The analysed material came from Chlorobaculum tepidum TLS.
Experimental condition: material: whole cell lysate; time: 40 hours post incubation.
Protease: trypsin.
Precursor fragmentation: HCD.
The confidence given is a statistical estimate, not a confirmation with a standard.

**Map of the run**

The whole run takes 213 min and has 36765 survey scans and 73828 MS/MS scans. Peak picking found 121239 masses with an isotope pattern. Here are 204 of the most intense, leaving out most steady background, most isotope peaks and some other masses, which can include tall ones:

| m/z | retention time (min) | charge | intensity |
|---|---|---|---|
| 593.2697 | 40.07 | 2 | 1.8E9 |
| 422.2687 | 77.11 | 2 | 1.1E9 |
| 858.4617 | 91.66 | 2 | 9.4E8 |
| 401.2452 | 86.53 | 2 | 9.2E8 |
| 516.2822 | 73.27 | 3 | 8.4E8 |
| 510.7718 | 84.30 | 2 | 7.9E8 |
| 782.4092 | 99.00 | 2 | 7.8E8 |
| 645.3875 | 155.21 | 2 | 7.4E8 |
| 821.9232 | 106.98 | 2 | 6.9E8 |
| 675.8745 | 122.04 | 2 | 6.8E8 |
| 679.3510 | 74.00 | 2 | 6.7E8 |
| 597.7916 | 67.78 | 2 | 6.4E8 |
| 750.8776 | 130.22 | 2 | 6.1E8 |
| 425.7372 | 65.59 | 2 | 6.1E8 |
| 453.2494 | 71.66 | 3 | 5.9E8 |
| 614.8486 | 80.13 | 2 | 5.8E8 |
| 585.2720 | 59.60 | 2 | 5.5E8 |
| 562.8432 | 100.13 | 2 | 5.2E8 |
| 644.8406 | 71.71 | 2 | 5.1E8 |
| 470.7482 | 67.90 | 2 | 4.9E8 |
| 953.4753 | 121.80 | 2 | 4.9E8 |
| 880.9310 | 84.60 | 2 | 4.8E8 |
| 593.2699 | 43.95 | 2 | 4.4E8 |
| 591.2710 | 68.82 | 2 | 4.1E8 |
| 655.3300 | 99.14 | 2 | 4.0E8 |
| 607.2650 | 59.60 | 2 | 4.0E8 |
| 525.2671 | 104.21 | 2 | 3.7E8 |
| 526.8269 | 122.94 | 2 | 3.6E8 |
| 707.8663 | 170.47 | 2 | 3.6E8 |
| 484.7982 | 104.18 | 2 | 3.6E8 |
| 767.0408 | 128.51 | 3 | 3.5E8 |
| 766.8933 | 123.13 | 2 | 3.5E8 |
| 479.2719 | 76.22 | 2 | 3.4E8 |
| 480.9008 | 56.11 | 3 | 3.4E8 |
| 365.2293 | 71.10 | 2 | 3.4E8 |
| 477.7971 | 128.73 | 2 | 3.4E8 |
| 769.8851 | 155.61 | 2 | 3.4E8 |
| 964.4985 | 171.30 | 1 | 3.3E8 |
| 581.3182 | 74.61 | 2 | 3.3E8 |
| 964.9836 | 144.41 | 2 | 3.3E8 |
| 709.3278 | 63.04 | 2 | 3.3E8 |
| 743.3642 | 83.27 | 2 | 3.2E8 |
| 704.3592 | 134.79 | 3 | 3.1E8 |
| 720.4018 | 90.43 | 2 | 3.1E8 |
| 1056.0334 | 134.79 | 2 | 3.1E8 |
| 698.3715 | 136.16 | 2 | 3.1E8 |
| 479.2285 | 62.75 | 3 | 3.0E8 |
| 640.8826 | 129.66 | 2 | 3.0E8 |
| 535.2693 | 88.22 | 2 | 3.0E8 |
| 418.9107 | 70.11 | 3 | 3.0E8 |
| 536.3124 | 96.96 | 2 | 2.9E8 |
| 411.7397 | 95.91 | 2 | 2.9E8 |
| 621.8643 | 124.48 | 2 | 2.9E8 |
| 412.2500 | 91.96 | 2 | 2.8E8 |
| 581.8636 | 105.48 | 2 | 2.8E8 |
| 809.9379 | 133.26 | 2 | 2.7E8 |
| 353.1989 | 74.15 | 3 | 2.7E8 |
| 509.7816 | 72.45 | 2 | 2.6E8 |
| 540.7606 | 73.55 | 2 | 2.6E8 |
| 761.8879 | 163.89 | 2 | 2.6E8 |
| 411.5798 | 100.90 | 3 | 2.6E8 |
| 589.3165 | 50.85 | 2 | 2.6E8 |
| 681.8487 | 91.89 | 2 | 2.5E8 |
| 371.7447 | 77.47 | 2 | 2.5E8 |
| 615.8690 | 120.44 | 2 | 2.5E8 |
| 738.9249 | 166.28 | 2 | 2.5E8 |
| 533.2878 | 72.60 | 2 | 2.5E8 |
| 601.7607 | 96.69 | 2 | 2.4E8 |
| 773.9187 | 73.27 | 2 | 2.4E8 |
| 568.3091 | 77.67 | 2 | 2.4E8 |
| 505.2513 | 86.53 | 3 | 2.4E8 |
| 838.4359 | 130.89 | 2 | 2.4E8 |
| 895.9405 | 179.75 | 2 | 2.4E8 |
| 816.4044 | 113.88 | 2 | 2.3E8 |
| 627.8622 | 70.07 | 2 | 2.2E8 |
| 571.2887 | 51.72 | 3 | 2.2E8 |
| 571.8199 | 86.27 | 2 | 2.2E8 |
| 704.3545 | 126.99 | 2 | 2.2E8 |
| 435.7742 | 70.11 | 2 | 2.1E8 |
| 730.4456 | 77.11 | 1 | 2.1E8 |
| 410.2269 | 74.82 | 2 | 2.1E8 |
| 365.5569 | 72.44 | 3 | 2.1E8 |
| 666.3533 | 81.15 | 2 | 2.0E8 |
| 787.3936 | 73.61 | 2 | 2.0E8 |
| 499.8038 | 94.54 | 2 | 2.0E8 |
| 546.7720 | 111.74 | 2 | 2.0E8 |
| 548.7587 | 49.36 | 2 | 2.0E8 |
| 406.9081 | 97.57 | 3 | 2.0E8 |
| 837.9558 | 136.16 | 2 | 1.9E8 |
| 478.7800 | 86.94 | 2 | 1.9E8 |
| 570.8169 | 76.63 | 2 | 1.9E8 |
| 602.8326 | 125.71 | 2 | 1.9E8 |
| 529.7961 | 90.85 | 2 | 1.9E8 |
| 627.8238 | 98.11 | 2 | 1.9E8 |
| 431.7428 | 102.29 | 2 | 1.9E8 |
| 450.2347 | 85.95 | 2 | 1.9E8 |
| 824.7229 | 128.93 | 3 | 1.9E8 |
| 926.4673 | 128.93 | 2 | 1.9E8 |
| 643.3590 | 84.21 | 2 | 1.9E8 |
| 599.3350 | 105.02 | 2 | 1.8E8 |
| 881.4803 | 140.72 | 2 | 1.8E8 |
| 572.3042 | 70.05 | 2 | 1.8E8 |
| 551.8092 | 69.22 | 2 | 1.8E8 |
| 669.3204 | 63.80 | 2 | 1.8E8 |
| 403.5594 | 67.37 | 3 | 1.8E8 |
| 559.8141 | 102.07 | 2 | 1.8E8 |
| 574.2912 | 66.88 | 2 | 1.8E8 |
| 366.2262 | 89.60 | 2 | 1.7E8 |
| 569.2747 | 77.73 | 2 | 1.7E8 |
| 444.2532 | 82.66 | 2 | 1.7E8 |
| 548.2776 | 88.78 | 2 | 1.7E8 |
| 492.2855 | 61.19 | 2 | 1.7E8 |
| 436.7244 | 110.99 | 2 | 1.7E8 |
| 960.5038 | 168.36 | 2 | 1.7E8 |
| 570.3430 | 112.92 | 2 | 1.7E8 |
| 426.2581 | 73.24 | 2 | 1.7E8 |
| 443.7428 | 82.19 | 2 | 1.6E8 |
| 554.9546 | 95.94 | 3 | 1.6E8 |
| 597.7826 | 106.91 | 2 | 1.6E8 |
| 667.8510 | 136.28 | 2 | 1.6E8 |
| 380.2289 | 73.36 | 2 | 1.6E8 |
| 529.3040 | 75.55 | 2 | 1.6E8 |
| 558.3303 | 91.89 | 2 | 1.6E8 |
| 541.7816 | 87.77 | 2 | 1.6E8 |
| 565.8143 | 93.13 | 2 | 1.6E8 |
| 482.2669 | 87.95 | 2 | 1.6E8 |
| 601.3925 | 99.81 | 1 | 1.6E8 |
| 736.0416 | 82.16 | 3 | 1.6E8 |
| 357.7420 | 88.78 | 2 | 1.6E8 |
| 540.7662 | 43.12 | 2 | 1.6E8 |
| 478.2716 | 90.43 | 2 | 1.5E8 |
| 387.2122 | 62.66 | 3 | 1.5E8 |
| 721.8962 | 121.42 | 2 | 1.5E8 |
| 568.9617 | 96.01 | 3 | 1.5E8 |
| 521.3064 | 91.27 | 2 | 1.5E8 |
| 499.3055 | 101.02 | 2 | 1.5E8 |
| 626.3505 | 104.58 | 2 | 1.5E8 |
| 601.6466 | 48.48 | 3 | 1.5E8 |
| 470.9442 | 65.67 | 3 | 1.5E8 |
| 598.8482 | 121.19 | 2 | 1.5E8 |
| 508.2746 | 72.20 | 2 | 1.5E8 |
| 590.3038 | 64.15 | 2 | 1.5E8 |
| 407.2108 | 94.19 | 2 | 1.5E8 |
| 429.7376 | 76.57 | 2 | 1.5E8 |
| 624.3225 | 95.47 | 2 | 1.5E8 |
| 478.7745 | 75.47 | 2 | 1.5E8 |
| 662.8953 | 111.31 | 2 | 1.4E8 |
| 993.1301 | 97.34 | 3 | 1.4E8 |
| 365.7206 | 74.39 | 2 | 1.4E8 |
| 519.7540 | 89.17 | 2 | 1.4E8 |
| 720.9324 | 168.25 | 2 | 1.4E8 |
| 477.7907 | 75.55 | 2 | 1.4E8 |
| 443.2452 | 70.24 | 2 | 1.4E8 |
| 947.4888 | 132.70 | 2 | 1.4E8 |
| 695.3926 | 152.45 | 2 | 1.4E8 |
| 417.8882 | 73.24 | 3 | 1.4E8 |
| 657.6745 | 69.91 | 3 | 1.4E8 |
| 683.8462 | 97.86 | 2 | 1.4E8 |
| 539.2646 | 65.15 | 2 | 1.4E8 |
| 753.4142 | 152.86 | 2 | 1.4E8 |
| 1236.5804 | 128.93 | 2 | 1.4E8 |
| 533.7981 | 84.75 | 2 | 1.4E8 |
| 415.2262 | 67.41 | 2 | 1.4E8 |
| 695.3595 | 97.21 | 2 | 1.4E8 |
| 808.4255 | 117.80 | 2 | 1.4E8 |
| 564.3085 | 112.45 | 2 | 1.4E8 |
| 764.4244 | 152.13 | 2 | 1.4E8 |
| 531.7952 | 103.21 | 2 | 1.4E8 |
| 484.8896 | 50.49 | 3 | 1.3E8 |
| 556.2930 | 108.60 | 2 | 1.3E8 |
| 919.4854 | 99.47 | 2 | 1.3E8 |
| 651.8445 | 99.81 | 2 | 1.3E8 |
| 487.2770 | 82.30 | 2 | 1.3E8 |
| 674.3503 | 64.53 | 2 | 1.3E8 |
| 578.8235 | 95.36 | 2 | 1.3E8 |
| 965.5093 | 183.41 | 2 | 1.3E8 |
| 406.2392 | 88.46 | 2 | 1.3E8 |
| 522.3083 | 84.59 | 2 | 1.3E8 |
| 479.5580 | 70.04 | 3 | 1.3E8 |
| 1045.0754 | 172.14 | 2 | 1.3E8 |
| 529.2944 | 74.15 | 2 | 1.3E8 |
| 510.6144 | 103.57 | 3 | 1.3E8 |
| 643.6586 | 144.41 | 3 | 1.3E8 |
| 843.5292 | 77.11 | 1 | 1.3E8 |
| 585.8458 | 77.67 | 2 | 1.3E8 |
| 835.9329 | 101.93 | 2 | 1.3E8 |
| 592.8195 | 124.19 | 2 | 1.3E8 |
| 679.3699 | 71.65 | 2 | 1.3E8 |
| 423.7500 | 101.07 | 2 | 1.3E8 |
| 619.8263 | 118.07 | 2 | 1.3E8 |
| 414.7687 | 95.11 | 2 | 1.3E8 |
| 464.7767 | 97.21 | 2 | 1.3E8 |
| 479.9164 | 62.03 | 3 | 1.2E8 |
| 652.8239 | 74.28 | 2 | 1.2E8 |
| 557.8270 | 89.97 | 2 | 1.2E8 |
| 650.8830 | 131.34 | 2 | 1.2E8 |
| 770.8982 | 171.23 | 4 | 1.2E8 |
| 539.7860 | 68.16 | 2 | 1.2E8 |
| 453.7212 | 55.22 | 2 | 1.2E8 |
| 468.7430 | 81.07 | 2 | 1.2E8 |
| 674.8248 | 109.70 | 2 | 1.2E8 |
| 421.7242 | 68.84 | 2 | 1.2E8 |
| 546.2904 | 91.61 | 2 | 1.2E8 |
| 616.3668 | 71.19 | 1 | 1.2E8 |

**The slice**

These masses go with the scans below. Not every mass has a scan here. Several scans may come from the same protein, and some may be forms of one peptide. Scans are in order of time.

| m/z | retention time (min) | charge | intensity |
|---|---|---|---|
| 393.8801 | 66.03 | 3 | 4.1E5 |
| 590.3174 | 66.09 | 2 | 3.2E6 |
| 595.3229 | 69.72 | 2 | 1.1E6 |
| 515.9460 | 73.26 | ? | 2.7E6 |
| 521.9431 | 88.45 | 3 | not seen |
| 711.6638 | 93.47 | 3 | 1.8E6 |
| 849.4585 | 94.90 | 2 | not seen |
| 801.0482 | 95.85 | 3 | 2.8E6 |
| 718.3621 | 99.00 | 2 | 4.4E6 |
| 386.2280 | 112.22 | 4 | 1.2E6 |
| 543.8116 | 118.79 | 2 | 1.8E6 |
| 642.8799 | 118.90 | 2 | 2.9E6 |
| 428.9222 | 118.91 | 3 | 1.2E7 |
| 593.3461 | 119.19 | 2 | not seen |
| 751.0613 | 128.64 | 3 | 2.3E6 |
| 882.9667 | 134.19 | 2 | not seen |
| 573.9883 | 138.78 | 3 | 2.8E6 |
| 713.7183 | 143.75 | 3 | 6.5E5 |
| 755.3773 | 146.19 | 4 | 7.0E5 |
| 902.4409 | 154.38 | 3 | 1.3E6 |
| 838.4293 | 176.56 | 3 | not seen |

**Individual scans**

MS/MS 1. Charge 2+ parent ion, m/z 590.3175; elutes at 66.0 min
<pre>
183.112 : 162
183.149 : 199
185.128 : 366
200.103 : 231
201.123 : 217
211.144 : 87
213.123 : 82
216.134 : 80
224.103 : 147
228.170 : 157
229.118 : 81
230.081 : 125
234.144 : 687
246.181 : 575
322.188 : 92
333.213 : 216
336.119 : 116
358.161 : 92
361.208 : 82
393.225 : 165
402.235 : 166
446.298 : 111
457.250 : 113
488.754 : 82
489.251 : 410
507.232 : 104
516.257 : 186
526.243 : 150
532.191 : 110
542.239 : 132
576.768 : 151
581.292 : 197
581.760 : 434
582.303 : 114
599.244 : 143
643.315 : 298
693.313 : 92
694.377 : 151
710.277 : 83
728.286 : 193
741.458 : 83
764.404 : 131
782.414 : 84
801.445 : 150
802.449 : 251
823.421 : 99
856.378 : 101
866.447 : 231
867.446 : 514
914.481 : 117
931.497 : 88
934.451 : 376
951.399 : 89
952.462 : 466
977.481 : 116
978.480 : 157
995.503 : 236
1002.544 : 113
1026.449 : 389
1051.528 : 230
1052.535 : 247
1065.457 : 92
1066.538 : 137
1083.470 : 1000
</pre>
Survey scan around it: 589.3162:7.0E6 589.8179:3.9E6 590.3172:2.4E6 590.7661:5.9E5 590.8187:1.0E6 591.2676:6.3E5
Ranking:
1) KVEELGYDVK [0.99]
Source protein: Adenylosuccinate synthetase (purA, Q8KAK6)
Fragment ions: 211.14 b2-NH3 | 228.17 b2 | 246.18 y2 | 361.21 y3 | 581.29 y5 | 694.38 y6 | 823.42 y7 | 934.45 b8 | 952.46 y8 | 1051.53 y9 | 1052.54 y9 isotope

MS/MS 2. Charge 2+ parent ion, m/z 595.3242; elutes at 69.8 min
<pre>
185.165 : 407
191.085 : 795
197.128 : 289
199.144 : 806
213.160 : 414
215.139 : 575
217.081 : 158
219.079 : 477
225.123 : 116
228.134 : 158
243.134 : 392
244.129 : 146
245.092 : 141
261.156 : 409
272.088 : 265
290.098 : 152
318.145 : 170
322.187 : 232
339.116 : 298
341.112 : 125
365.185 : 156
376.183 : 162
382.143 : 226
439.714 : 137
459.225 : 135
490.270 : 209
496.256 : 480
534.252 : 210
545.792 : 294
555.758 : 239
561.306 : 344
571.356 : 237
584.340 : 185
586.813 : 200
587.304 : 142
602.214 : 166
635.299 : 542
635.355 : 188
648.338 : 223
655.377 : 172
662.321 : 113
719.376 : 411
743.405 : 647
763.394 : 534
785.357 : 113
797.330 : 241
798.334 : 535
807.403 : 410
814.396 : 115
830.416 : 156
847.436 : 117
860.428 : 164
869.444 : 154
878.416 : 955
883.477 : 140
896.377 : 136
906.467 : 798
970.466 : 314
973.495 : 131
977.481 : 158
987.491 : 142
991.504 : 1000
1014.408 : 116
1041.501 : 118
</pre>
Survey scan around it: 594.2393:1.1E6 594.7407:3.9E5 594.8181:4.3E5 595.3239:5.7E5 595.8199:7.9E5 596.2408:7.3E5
Ranking:
1) ELVQASPVM[Oxidation]AK isolated at M+1 [0.75]
Source protein: Chaperone protein HtpG (htpG, Q8KE61), if the peptide is right
Fragment ions: 215.14 a2 | 225.12 b2-H2O | 243.13 b2 | 365.19 y3 | 561.31 y5 | 584.34 y6-CH4SO | 648.34 y6 | 655.38 y7-CH4SO | 719.38 y7 | 847.44 y8

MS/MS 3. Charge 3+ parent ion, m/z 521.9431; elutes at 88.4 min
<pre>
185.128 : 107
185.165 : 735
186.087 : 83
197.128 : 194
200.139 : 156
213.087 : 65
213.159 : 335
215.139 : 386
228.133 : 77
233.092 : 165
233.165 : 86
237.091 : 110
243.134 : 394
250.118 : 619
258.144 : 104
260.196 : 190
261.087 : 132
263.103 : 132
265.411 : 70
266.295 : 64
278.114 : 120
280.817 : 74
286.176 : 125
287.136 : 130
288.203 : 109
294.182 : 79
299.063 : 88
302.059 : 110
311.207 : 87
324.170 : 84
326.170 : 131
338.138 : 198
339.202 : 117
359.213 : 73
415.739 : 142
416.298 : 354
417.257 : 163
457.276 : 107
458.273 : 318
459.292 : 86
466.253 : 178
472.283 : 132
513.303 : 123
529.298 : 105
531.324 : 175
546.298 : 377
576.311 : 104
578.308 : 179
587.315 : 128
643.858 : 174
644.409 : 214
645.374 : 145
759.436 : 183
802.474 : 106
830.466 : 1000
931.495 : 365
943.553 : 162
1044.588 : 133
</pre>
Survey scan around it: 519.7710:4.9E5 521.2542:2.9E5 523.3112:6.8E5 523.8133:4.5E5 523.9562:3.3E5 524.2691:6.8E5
Ranking:
1) NYLELTGQVEGGRK [0.99]
Source protein: site-specific DNA-methyltransferase (adenine-specific) (mod, Q8KDY6)
Fragment ions: 250.12 a2 | 261.09 b2-NH3 | 278.11 b2 | 287.14 int(TGQ) | 417.26 y4 | 466.25 y9 2+ | 546.30 y5 | 578.31 y11-H2O 2+ | 587.32 y11 2+ | 643.86 y12 2+ | 645.37 y6 | 931.50 y9 | 1044.59 y10

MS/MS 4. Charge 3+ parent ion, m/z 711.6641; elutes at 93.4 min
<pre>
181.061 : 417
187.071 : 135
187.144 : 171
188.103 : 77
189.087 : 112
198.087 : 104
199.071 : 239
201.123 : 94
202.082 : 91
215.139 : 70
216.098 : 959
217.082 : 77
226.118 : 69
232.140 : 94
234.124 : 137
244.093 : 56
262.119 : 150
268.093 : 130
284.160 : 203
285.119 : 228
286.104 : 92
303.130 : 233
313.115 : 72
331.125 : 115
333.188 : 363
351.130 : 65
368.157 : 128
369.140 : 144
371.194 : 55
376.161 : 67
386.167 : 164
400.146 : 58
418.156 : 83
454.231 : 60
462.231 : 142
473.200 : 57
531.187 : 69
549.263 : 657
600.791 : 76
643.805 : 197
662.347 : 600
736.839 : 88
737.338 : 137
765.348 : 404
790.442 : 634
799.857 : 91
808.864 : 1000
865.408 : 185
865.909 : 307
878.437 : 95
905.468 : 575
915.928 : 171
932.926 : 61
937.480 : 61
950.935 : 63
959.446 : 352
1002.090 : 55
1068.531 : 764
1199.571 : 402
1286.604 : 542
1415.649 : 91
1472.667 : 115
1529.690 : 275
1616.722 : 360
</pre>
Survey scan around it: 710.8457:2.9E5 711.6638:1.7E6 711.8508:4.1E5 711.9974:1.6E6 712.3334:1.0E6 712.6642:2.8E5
Ranking:
1) SQSTLSGGESMYDKLSETGR [0.99]
Source protein: site-specific DNA-methyltransferase (adenine-specific) (mod, Q8KDY6)
Fragment ions: 187.07 int(GE) | 187.14 int(TL-CO) | 188.10 a2 | 189.09 int(ST) | 198.09 b2-H2O | 199.07 b2-NH3 | 201.12 int(LS) | 202.08 int(SGG) | 215.14 int(TL) | 216.10 b2 | 217.08 int(ES) | 232.14 y2 | 244.09 int(GGE) | 285.12 b3-H2O | 286.10 b3-NH3 | 303.13 b3 | 331.13 int(SGGE) | 333.19 y3 | 386.17 b4-H2O | 462.23 y4 | 549.26 y5 | 643.81 y11 2+ | 662.35 y6 | 736.84 y13 2+ | 737.34 y13 2+ isotope | 765.35 y14 2+ | 790.44 y7 | 799.86 y15-H2O 2+ | 808.86 y15 2+ | 865.41 y16 2+ | 865.91 y16 2+ isotope | 905.47 y8 | 915.93 y17 2+ | 950.94 y18-NH3 2+ | 959.45 y18 2+ | 1068.53 y9 | 1199.57 y10 | 1286.60 y11 | 1415.65 y12 | 1472.67 y13 | 1529.69 y14 | 1616.72 y15

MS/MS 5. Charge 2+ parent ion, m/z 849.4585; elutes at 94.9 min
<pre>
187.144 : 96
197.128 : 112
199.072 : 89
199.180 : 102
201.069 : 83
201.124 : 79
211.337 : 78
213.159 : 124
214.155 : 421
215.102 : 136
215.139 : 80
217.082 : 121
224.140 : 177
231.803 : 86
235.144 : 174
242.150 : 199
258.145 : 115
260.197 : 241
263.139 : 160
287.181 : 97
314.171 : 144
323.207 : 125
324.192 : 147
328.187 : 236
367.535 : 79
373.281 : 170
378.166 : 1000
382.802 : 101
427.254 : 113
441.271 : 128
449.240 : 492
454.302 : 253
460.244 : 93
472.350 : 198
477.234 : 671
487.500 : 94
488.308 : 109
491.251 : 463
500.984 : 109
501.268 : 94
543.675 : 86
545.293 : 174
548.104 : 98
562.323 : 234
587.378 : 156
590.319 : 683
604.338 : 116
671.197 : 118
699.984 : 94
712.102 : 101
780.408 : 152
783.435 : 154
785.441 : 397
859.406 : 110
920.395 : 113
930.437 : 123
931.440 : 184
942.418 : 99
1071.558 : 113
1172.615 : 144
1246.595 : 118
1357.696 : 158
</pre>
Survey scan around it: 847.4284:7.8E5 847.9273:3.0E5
Ranking:
1) LVDYLSDKYDIVVR [0.90]
Source protein: Adenylosuccinate synthetase (purA, Q8KAK6)
Fragment ions: 213.16 b2 | 328.19 b3 | 491.25 b4 | 604.34 b5

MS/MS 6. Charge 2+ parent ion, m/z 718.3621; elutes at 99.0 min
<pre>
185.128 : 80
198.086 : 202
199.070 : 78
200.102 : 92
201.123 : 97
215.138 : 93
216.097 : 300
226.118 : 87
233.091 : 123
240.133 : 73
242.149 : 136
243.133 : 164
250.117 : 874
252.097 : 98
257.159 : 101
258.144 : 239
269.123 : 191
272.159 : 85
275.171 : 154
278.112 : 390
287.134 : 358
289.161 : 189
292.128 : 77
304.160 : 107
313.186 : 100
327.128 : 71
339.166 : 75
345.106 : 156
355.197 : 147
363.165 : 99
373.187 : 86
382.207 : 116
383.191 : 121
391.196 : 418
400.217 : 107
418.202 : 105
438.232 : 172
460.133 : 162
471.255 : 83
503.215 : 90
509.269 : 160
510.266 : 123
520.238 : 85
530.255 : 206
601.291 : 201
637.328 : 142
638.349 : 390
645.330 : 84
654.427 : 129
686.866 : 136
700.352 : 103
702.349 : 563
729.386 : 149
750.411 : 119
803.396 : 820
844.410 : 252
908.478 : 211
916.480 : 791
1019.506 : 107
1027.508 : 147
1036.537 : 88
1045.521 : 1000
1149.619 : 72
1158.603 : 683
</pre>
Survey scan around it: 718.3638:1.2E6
Relative to scan 3, this peptide measures about 128.10 Da lighter. Recurring here: scan 3's b2. Moved by the same mass: that scan's y4 to 289.16 (y3 here), y5 to 418.20 (y4 here), y9 to 803.40 (y8 here), y10 to 916.48 (y9 here).
Ranking:
1) NYLELTGQVEGGR [0.99]
Source protein: site-specific DNA-methyltransferase (adenine-specific) (mod, Q8KDY6)
Fragment ions: 215.14 int(LT) | 243.13 int(LE) | 250.12 a2 | 269.12 int(TGQ-H2O) | 272.16 int(LTG) | 278.11 b2 | 287.13 int(TGQ) | 289.16 y3 | 373.19 b3-H2O | 391.20 b3 | 400.22 int(LTGQ) | 418.20 y4 | 503.22 b4-NH3 | 520.24 b4 | 645.33 y6 | 702.35 y7 | 803.40 y8 | 916.48 y9 | 1027.51 y10-H2O | 1045.52 y10 | 1158.60 y11

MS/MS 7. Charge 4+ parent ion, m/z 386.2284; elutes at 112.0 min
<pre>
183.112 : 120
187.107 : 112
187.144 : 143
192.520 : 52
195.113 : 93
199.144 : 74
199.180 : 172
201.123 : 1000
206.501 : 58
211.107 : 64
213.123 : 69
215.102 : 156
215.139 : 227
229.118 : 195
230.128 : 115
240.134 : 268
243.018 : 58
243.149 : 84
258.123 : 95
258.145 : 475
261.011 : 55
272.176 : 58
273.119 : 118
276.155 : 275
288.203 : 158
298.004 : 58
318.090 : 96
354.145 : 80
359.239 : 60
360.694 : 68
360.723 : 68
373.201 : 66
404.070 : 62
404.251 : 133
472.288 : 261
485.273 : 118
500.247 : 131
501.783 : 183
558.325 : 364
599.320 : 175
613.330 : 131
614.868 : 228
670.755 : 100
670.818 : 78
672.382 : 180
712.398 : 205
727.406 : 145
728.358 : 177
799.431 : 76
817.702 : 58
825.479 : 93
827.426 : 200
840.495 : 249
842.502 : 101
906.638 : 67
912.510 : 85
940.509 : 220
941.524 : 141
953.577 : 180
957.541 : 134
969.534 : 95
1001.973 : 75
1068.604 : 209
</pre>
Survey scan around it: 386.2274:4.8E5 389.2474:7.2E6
Ranking:
1) VVDLLDRDVLKEK [0.99]
Source protein: Adenylosuccinate synthetase (purA, Q8KAK6)
Fragment ions: 199.14 b2 | 258.15 y2-H2O | 276.16 y2 | 404.25 y3 | 500.25 int(LDRD) | 501.78 y8 2+ | 558.33 y9 2+ | 614.87 y10 2+ | 672.38 y11 2+

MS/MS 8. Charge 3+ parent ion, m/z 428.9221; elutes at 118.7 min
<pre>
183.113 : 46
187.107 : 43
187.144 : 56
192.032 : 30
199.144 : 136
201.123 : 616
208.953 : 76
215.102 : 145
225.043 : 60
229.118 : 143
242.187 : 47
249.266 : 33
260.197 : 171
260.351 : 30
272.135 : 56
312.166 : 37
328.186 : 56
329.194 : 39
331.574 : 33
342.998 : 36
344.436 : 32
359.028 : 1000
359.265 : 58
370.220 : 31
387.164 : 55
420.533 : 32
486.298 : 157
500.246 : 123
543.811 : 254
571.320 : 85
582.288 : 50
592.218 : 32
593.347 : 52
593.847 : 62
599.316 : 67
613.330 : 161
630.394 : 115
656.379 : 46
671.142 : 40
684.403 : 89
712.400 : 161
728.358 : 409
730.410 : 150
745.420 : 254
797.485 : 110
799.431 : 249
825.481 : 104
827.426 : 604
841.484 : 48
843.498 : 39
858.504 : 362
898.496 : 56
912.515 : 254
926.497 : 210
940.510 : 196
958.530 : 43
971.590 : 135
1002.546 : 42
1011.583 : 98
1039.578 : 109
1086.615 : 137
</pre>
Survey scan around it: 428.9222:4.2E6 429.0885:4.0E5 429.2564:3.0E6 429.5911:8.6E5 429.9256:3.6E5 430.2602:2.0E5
Against scan 7, the neutral mass is about 257.14 Da lighter. Recurring here: that scan's b2. Shifted by that mass, divided by the ion's charge: that scan's y10 2+ to 486.30 (y8 2+ here), y11 2+ to 543.81 (y9 2+ here).
Ranking:
1) VVDLLDRDVLK [0.99]
Source protein: Adenylosuccinate synthetase (purA, Q8KAK6)
Fragment ions: 199.14 b2 | 242.19 y2-H2O | 260.20 y2 | 328.19 int(VDL) | 359.27 y3 | 387.16 int(DRD) | 486.30 y8 2+ | 500.25 int(LDRD) | 543.81 y9 2+ | 593.35 y10 2+ | 593.85 y10 2+ isotope | 630.39 y5 | 745.42 y6 | 841.48 y7-NH3 | 858.50 y7 | 898.50 a8 | 926.50 b8 | 971.59 y8 | 1086.62 y9

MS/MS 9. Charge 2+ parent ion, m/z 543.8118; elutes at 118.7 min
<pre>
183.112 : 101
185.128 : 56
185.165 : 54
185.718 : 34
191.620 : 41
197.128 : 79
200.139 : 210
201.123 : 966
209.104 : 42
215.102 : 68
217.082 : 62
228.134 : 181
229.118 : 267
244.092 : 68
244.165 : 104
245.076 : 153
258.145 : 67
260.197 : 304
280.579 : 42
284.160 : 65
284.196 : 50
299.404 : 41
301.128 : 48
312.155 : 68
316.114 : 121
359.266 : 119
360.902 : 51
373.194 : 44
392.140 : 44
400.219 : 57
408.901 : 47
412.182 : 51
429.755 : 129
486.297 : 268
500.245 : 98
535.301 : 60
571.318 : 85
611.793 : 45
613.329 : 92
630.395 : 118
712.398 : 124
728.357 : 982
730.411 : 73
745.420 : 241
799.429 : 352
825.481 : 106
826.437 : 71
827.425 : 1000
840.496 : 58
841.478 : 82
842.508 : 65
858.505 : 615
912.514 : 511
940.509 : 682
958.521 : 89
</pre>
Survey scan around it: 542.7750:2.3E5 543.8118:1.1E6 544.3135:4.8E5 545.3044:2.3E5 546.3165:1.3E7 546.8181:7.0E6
Relative to scan 8, the neutral mass is about 198.14 Da lighter. Recurring here: scan 8's y2, y3, y5, y6, y7 and y8 2+. Shifted by that mass: that scan's b8 to 728.36 (b6 here).
Ranking:
1) DLLDRDVLK [0.99]
Source protein: Adenylosuccinate synthetase (purA, Q8KAK6)
Fragment ions: 201.12 a2 | 215.10 int(DV) | 229.12 b2 | 260.20 y2 | 359.27 y3 | 429.76 y7 2+ | 486.30 y8 2+ | 500.25 int(LDRD) | 535.30 p-NH3 2+ | 613.33 b5 | 630.40 y5 | 728.36 b6 | 745.42 y6 | 799.43 a7 | 827.43 b7 | 840.50 y7-H2O | 841.48 y7-NH3 | 858.51 y7 | 912.51 a8 | 940.51 b8

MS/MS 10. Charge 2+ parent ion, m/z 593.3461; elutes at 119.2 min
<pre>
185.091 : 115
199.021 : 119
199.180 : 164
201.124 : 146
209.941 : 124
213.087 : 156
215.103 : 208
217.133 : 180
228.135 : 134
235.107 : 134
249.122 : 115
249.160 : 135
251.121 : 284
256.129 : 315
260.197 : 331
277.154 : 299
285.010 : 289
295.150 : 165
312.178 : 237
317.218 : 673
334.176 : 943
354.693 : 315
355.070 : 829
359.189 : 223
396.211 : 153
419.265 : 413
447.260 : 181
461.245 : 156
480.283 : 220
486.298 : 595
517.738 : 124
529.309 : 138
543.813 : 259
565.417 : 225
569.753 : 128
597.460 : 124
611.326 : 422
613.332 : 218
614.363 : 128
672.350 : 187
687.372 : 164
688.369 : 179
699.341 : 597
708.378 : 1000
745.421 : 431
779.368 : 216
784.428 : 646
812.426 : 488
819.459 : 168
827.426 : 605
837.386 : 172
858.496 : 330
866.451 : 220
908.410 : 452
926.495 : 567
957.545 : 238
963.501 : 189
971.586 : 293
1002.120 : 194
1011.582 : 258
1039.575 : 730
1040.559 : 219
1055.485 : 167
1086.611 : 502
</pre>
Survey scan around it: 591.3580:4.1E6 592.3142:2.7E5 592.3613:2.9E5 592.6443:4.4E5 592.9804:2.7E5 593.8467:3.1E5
Compared with scan 8, this peptide measures about 99.07 Da lighter. Recurring here: scan 8's y2, y6, y7, y8, y8 2+, y9 and y9 2+. Moved by the same mass: scan 8's b8 to 827.43 (b7 here).
Ranking:
1) VDLLDRDVLK [0.99]
Source protein: Adenylosuccinate synthetase (purA, Q8KAK6)
Fragment ions: 215.10 b2 | 260.20 y2 | 486.30 y8 2+ | 543.81 y9 2+ | 745.42 y6 | 827.43 b7 | 858.50 y7 | 926.50 b8 | 971.59 y8 | 1011.58 a9 | 1039.58 b9 | 1086.61 y9

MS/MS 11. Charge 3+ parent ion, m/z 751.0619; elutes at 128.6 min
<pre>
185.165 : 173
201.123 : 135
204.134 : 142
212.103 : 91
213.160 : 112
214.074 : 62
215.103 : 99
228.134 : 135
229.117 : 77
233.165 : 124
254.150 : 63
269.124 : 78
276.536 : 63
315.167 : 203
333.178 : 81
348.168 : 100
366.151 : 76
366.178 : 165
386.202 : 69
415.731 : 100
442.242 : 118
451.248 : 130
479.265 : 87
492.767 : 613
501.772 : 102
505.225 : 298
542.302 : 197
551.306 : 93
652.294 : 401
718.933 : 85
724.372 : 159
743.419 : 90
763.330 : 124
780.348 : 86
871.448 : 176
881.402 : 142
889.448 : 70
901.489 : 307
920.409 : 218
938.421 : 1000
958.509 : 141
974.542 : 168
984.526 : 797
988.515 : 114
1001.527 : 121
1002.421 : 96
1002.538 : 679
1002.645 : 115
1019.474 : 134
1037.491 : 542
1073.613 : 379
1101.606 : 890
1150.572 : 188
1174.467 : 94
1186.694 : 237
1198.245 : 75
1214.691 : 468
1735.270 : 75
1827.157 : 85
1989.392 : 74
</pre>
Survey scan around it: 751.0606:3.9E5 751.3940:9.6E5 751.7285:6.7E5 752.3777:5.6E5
Ranking:
1) IFSRPAASATVLVGTQFGDEGK [0.99]
Source protein: Adenylosuccinate synthetase (purA, Q8KAK6)
Fragment ions: 185.17 int(VL-CO) | 201.12 int(TV) | 204.13 y2 | 213.16 int(VL) | 233.17 a2 | 315.17 y3-H2O | 333.18 y3 | 386.20 int(VGTQ) | 415.73 b8 2+ | 442.24 b9-H2O 2+ | 451.25 b9 2+ | 492.77 b10-H2O 2+ | 501.77 b10 2+ | 505.23 y5 | 542.30 b11-H2O 2+ | 551.31 b11 2+ | 652.29 y6 | 743.42 b7 | 763.33 y7-NH3 | 780.35 y7 | 881.40 y8 | 901.49 b9 | 920.41 y9-H2O | 938.42 y9 | 974.54 a10 | 984.53 b10-H2O | 1002.54 b10 | 1019.47 y10-H2O | 1037.49 y10 | 1073.61 a11 | 1101.61 b11 | 1150.57 y11 | 1186.69 a12 | 1214.69 b12

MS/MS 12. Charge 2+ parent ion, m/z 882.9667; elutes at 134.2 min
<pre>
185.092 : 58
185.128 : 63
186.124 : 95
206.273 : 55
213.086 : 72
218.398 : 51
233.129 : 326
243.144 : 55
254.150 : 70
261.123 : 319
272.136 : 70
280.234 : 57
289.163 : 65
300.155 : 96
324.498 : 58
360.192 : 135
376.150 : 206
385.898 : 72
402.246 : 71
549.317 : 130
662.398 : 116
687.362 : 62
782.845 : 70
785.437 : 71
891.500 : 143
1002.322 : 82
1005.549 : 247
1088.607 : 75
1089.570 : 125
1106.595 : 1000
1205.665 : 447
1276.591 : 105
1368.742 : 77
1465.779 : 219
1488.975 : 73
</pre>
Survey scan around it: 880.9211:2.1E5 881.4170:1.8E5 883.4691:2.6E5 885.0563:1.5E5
Ranking:
1) AIDPYVTNTQLFLNR [0.99]
Source protein: Adenylosuccinate synthetase (purA, Q8KAK6)
Fragment ions: 185.09 int(DP-CO) | 185.13 b2 | 213.09 int(DP) | 233.13 int(PY-CO) | 261.12 int(PY) | 272.14 y2-NH3 | 289.16 y2 | 300.16 b3 | 360.19 int(PYV) | 376.15 int(DPY) | 402.25 y3 | 549.32 y4 | 662.40 y5 | 891.50 y7 | 1005.55 y8 | 1089.57 y9-NH3 | 1106.60 y9 | 1205.67 y10 | 1465.78 y12

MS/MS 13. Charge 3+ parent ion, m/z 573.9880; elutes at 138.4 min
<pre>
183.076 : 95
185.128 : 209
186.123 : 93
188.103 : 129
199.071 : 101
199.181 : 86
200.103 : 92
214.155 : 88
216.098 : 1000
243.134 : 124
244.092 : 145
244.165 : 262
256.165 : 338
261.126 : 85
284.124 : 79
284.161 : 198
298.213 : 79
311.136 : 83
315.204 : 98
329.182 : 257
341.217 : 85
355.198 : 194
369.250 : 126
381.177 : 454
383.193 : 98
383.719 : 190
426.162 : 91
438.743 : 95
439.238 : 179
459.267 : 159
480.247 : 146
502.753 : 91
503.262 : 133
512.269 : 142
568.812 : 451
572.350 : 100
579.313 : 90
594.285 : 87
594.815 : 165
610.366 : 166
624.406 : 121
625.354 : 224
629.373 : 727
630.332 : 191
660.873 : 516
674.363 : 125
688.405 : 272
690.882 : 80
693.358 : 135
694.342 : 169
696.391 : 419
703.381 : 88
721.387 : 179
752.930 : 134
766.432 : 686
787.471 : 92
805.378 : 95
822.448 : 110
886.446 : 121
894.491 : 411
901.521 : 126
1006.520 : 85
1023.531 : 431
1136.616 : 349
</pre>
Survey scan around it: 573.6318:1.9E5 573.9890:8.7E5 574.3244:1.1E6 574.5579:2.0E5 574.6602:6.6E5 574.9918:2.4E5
Ranking:
1) TNLAAILEQHGIANVR [0.99]
Source protein: site-specific DNA-methyltransferase (adenine-specific) (mod, Q8KDY6)
Fragment ions: 185.13 int(LA) | 188.10 a2 | 199.07 b2-NH3 | 216.10 b2 | 243.13 int(LE) | 256.17 int(LAA) | 298.21 int(AIL) | 329.18 b3 | 369.25 int(LAAI) | 383.19 b4-NH3 | 383.72 y7 2+ | 439.24 y8-NH3 2+ | 459.27 y4 | 503.26 y9-H2O 2+ | 512.27 y9 2+ | 568.81 y10 2+ | 572.35 y5 | 625.35 y11 2+ | 629.37 y6 | 660.87 y12 2+ | 696.39 y13 2+ | 752.93 y14 2+ | 766.43 y7 | 894.49 y8 | 1023.53 y9 | 1136.62 y10

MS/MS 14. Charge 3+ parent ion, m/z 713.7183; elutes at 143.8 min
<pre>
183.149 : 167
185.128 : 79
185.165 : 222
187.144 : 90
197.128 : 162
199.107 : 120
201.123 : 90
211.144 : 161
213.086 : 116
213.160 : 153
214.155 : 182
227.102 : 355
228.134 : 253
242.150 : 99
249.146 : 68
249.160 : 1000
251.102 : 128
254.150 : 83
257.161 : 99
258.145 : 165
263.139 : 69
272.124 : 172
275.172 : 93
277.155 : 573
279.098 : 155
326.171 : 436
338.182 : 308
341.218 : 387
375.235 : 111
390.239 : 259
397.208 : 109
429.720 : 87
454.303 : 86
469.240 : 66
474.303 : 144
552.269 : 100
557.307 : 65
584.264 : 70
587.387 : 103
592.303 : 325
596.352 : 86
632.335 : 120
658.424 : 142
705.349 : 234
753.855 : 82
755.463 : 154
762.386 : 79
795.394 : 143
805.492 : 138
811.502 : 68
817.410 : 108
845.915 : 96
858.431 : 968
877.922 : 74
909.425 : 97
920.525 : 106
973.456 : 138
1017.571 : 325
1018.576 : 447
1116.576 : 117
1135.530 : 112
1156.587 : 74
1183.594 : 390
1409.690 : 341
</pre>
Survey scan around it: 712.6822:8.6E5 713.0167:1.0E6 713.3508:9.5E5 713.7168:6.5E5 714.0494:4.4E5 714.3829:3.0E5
Ranking:
1) YILVQLPEPLDPENKDQK [0.90]
Source protein: site-specific DNA-methyltransferase (adenine-specific) (mod, Q8KDY6)
Fragment ions: 249.16 a2 | 257.16 y2-H2O | 258.15 y2-NH3 | 275.17 y2 | 277.16 b2 | 326.17 int(PLD) | 341.22 int(LVQ) | 390.24 b3 | 429.72 y7 2+ | 454.30 int(ILVQ) | 469.24 int(PENK) | 552.27 int(PEPLD) | 584.26 int(PENKD) | 592.30 y10 2+ | 632.34 y5 | 705.35 y12 2+ | 817.41 y14-NH3 2+ | 858.43 y7 | 973.46 y8 | 1183.59 y10 | 1409.69 y12

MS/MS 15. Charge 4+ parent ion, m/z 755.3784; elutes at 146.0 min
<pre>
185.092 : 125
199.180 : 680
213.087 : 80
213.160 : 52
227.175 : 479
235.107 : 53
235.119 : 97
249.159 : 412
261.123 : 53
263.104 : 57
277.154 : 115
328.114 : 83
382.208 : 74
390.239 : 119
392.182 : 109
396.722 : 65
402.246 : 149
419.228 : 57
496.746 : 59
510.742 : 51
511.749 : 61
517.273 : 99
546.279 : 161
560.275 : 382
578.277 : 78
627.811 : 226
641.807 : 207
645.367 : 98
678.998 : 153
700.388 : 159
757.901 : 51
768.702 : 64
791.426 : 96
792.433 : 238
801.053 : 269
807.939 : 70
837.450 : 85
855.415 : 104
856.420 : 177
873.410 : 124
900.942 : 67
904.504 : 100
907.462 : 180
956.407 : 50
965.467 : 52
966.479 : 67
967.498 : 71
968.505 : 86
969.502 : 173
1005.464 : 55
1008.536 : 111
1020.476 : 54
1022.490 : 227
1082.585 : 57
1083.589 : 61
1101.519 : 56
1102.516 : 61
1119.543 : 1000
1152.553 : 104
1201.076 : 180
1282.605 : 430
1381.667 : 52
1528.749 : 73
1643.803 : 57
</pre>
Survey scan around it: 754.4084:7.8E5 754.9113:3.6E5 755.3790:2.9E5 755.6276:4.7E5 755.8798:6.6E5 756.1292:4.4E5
Ranking:
1) LIYIDPPYNTGKDFVYPDDFKDNIR [0.99]
Source protein: site-specific DNA-methyltransferase (adenine-specific) (mod, Q8KDY6)
Fragment ions: 185.09 int(DP-CO) | 199.18 a2 | 213.09 int(DP) | 227.18 b2 | 235.11 int(DF-CO) | 249.16 int(IY-CO) | 261.12 int(PY) | 263.10 int(DF) | 277.15 int(IY) | 328.11 int(PDD) | 390.24 b3 | 392.18 int(YID) | 396.72 y6 2+ | 402.25 y3 | 511.75 y8 2+ | 517.27 y4 | 560.28 y9 2+ | 641.81 y10 2+ | 645.37 y5 | 768.70 y19 3+ | 792.43 y6 | 801.05 y20 3+ | 907.46 y7 | 965.47 y16 2+ | 1005.46 y8-NH3 | 1022.49 y8 | 1102.52 y9-NH3 | 1119.54 y9 | 1152.55 y19 2+ | 1201.08 y20 2+ | 1282.61 y10 | 1381.67 y11 | 1528.75 y12

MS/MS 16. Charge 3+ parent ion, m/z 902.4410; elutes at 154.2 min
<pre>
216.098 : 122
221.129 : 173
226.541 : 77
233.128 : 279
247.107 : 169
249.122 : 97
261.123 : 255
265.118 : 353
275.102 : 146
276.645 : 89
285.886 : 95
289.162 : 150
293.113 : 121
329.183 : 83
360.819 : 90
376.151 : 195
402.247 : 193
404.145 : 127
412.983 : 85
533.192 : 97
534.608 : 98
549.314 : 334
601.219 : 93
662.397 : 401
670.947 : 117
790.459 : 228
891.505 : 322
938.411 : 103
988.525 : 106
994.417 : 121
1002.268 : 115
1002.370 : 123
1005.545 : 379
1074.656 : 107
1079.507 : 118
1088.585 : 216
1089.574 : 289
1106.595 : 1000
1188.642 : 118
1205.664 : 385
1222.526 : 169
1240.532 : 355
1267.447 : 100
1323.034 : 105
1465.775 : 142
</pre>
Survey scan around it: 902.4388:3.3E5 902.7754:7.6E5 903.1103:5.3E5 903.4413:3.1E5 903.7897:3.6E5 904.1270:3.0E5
Against scan 12, the neutral mass is about 940.38 Da heavier. The peaks in common include scan 12's y3, y4, y5, y7, y8, y9, y10 and y12. Moved by the same mass: scan 12's b3 to 1240.53 (b10 here).
Ranking:
1) EYEEFDKAIDPYVTNTQLFLNR [0.99]
Source protein: Adenylosuccinate synthetase (purA, Q8KAK6)
Fragment ions: 216.10 int(TN) | 233.13 int(PY-CO) | 261.12 int(PY) | 265.12 a2 | 275.10 b2-H2O | 289.16 y2 | 293.11 b2 | 376.15 int(DPY) | 402.25 y3 | 404.15 b3-H2O | 533.19 b4-H2O | 549.31 y4 | 662.40 y5 | 790.46 y6 | 891.51 y7 | 988.53 y8-NH3 | 994.42 b8-H2O | 1005.55 y8 | 1088.59 y9-H2O | 1089.57 y9-NH3 | 1106.60 y9 | 1188.64 y10-NH3 | 1205.66 y10 | 1222.53 b10-H2O | 1240.53 b10 | 1465.78 y12

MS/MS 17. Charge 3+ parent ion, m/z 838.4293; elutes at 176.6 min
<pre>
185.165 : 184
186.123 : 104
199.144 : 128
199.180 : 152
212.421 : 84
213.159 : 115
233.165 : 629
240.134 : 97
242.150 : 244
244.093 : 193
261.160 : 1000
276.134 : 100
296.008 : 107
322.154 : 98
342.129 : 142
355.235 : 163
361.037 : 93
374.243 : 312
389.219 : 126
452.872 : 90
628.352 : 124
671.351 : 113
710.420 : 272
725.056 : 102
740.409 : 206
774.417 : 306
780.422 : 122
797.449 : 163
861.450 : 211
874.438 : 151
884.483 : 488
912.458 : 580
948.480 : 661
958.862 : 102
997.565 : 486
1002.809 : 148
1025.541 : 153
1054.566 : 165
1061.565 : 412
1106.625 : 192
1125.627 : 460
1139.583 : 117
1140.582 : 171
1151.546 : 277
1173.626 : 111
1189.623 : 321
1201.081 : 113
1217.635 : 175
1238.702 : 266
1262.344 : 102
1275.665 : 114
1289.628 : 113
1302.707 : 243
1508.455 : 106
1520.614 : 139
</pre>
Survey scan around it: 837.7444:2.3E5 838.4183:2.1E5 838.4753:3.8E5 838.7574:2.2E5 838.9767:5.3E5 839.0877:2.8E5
Ranking:
1) VVWSRPDLTFTAN[Deamidated]LGDAFLAYR [0.80]
2) VVWSRPDLTFTANLGDAFLAYR isolated at M+1 [0.10]
Source protein: DUF4905 domain-containing protein (CT1636, Q8KBZ4)
Fragment ions (top candidate): 199.14 b2 | 628.35 b5 | 740.41 y6 | 912.46 y8 | 1025.54 y9 | 1054.57 b9

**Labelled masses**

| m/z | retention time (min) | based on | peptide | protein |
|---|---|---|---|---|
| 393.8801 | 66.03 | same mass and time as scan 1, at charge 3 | KVEELGYDVK | purA |
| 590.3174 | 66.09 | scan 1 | KVEELGYDVK | purA |
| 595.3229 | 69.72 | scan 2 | ELVQASPVM[Oxidation]AK isolated at M+1 (uncertain) | htpG, if the peptide is right |
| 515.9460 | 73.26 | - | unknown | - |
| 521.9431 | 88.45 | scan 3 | NYLELTGQVEGGRK | mod |
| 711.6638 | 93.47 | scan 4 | SQSTLSGGESMYDKLSETGR | mod |
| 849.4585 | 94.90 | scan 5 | LVDYLSDKYDIVVR | purA |
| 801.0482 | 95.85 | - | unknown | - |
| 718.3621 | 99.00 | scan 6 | NYLELTGQVEGGR | mod |
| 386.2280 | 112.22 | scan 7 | VVDLLDRDVLKEK | purA |
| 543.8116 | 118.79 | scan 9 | DLLDRDVLK | purA |
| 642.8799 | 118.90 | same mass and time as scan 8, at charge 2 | VVDLLDRDVLK | purA |
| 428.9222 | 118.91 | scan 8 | VVDLLDRDVLK | purA |
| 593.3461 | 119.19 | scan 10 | VDLLDRDVLK | purA |
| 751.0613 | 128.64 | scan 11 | IFSRPAASATVLVGTQFGDEGK | purA |
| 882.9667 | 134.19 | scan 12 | AIDPYVTNTQLFLNR | purA |
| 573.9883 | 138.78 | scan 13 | TNLAAILEQHGIANVR | mod |
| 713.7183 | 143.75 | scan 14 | YILVQLPEPLDPENKDQK | mod |
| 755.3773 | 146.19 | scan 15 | LIYIDPPYNTGKDFVYPDDFKDNIR | mod |
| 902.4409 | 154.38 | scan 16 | EYEEFDKAIDPYVTNTQLFLNR | purA |
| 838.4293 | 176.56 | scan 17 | VVWSRPDLTFTAN[Deamidated]LGDAFLAYR (uncertain) | DUF4905 domain-containing protein (Q8KBZ4) |

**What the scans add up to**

- Scans 1, 5, 7, 8, 9, 10, 11, 12 and 16: 9 peptides of Adenylosuccinate synthetase (purA, Q8KAK6). These scans cover residues 5-26, 29-42, 95-104, 159-171 and 200-221 of its 435 residues.
- Scans 3, 4, 6, 13, 14 and 15: 6 peptides of site-specific DNA-methyltransferase (adenine-specific) (mod, Q8KDY6). These scans cover residues 123-161, 300-319, 469-486 and 652-667 of its 669 residues.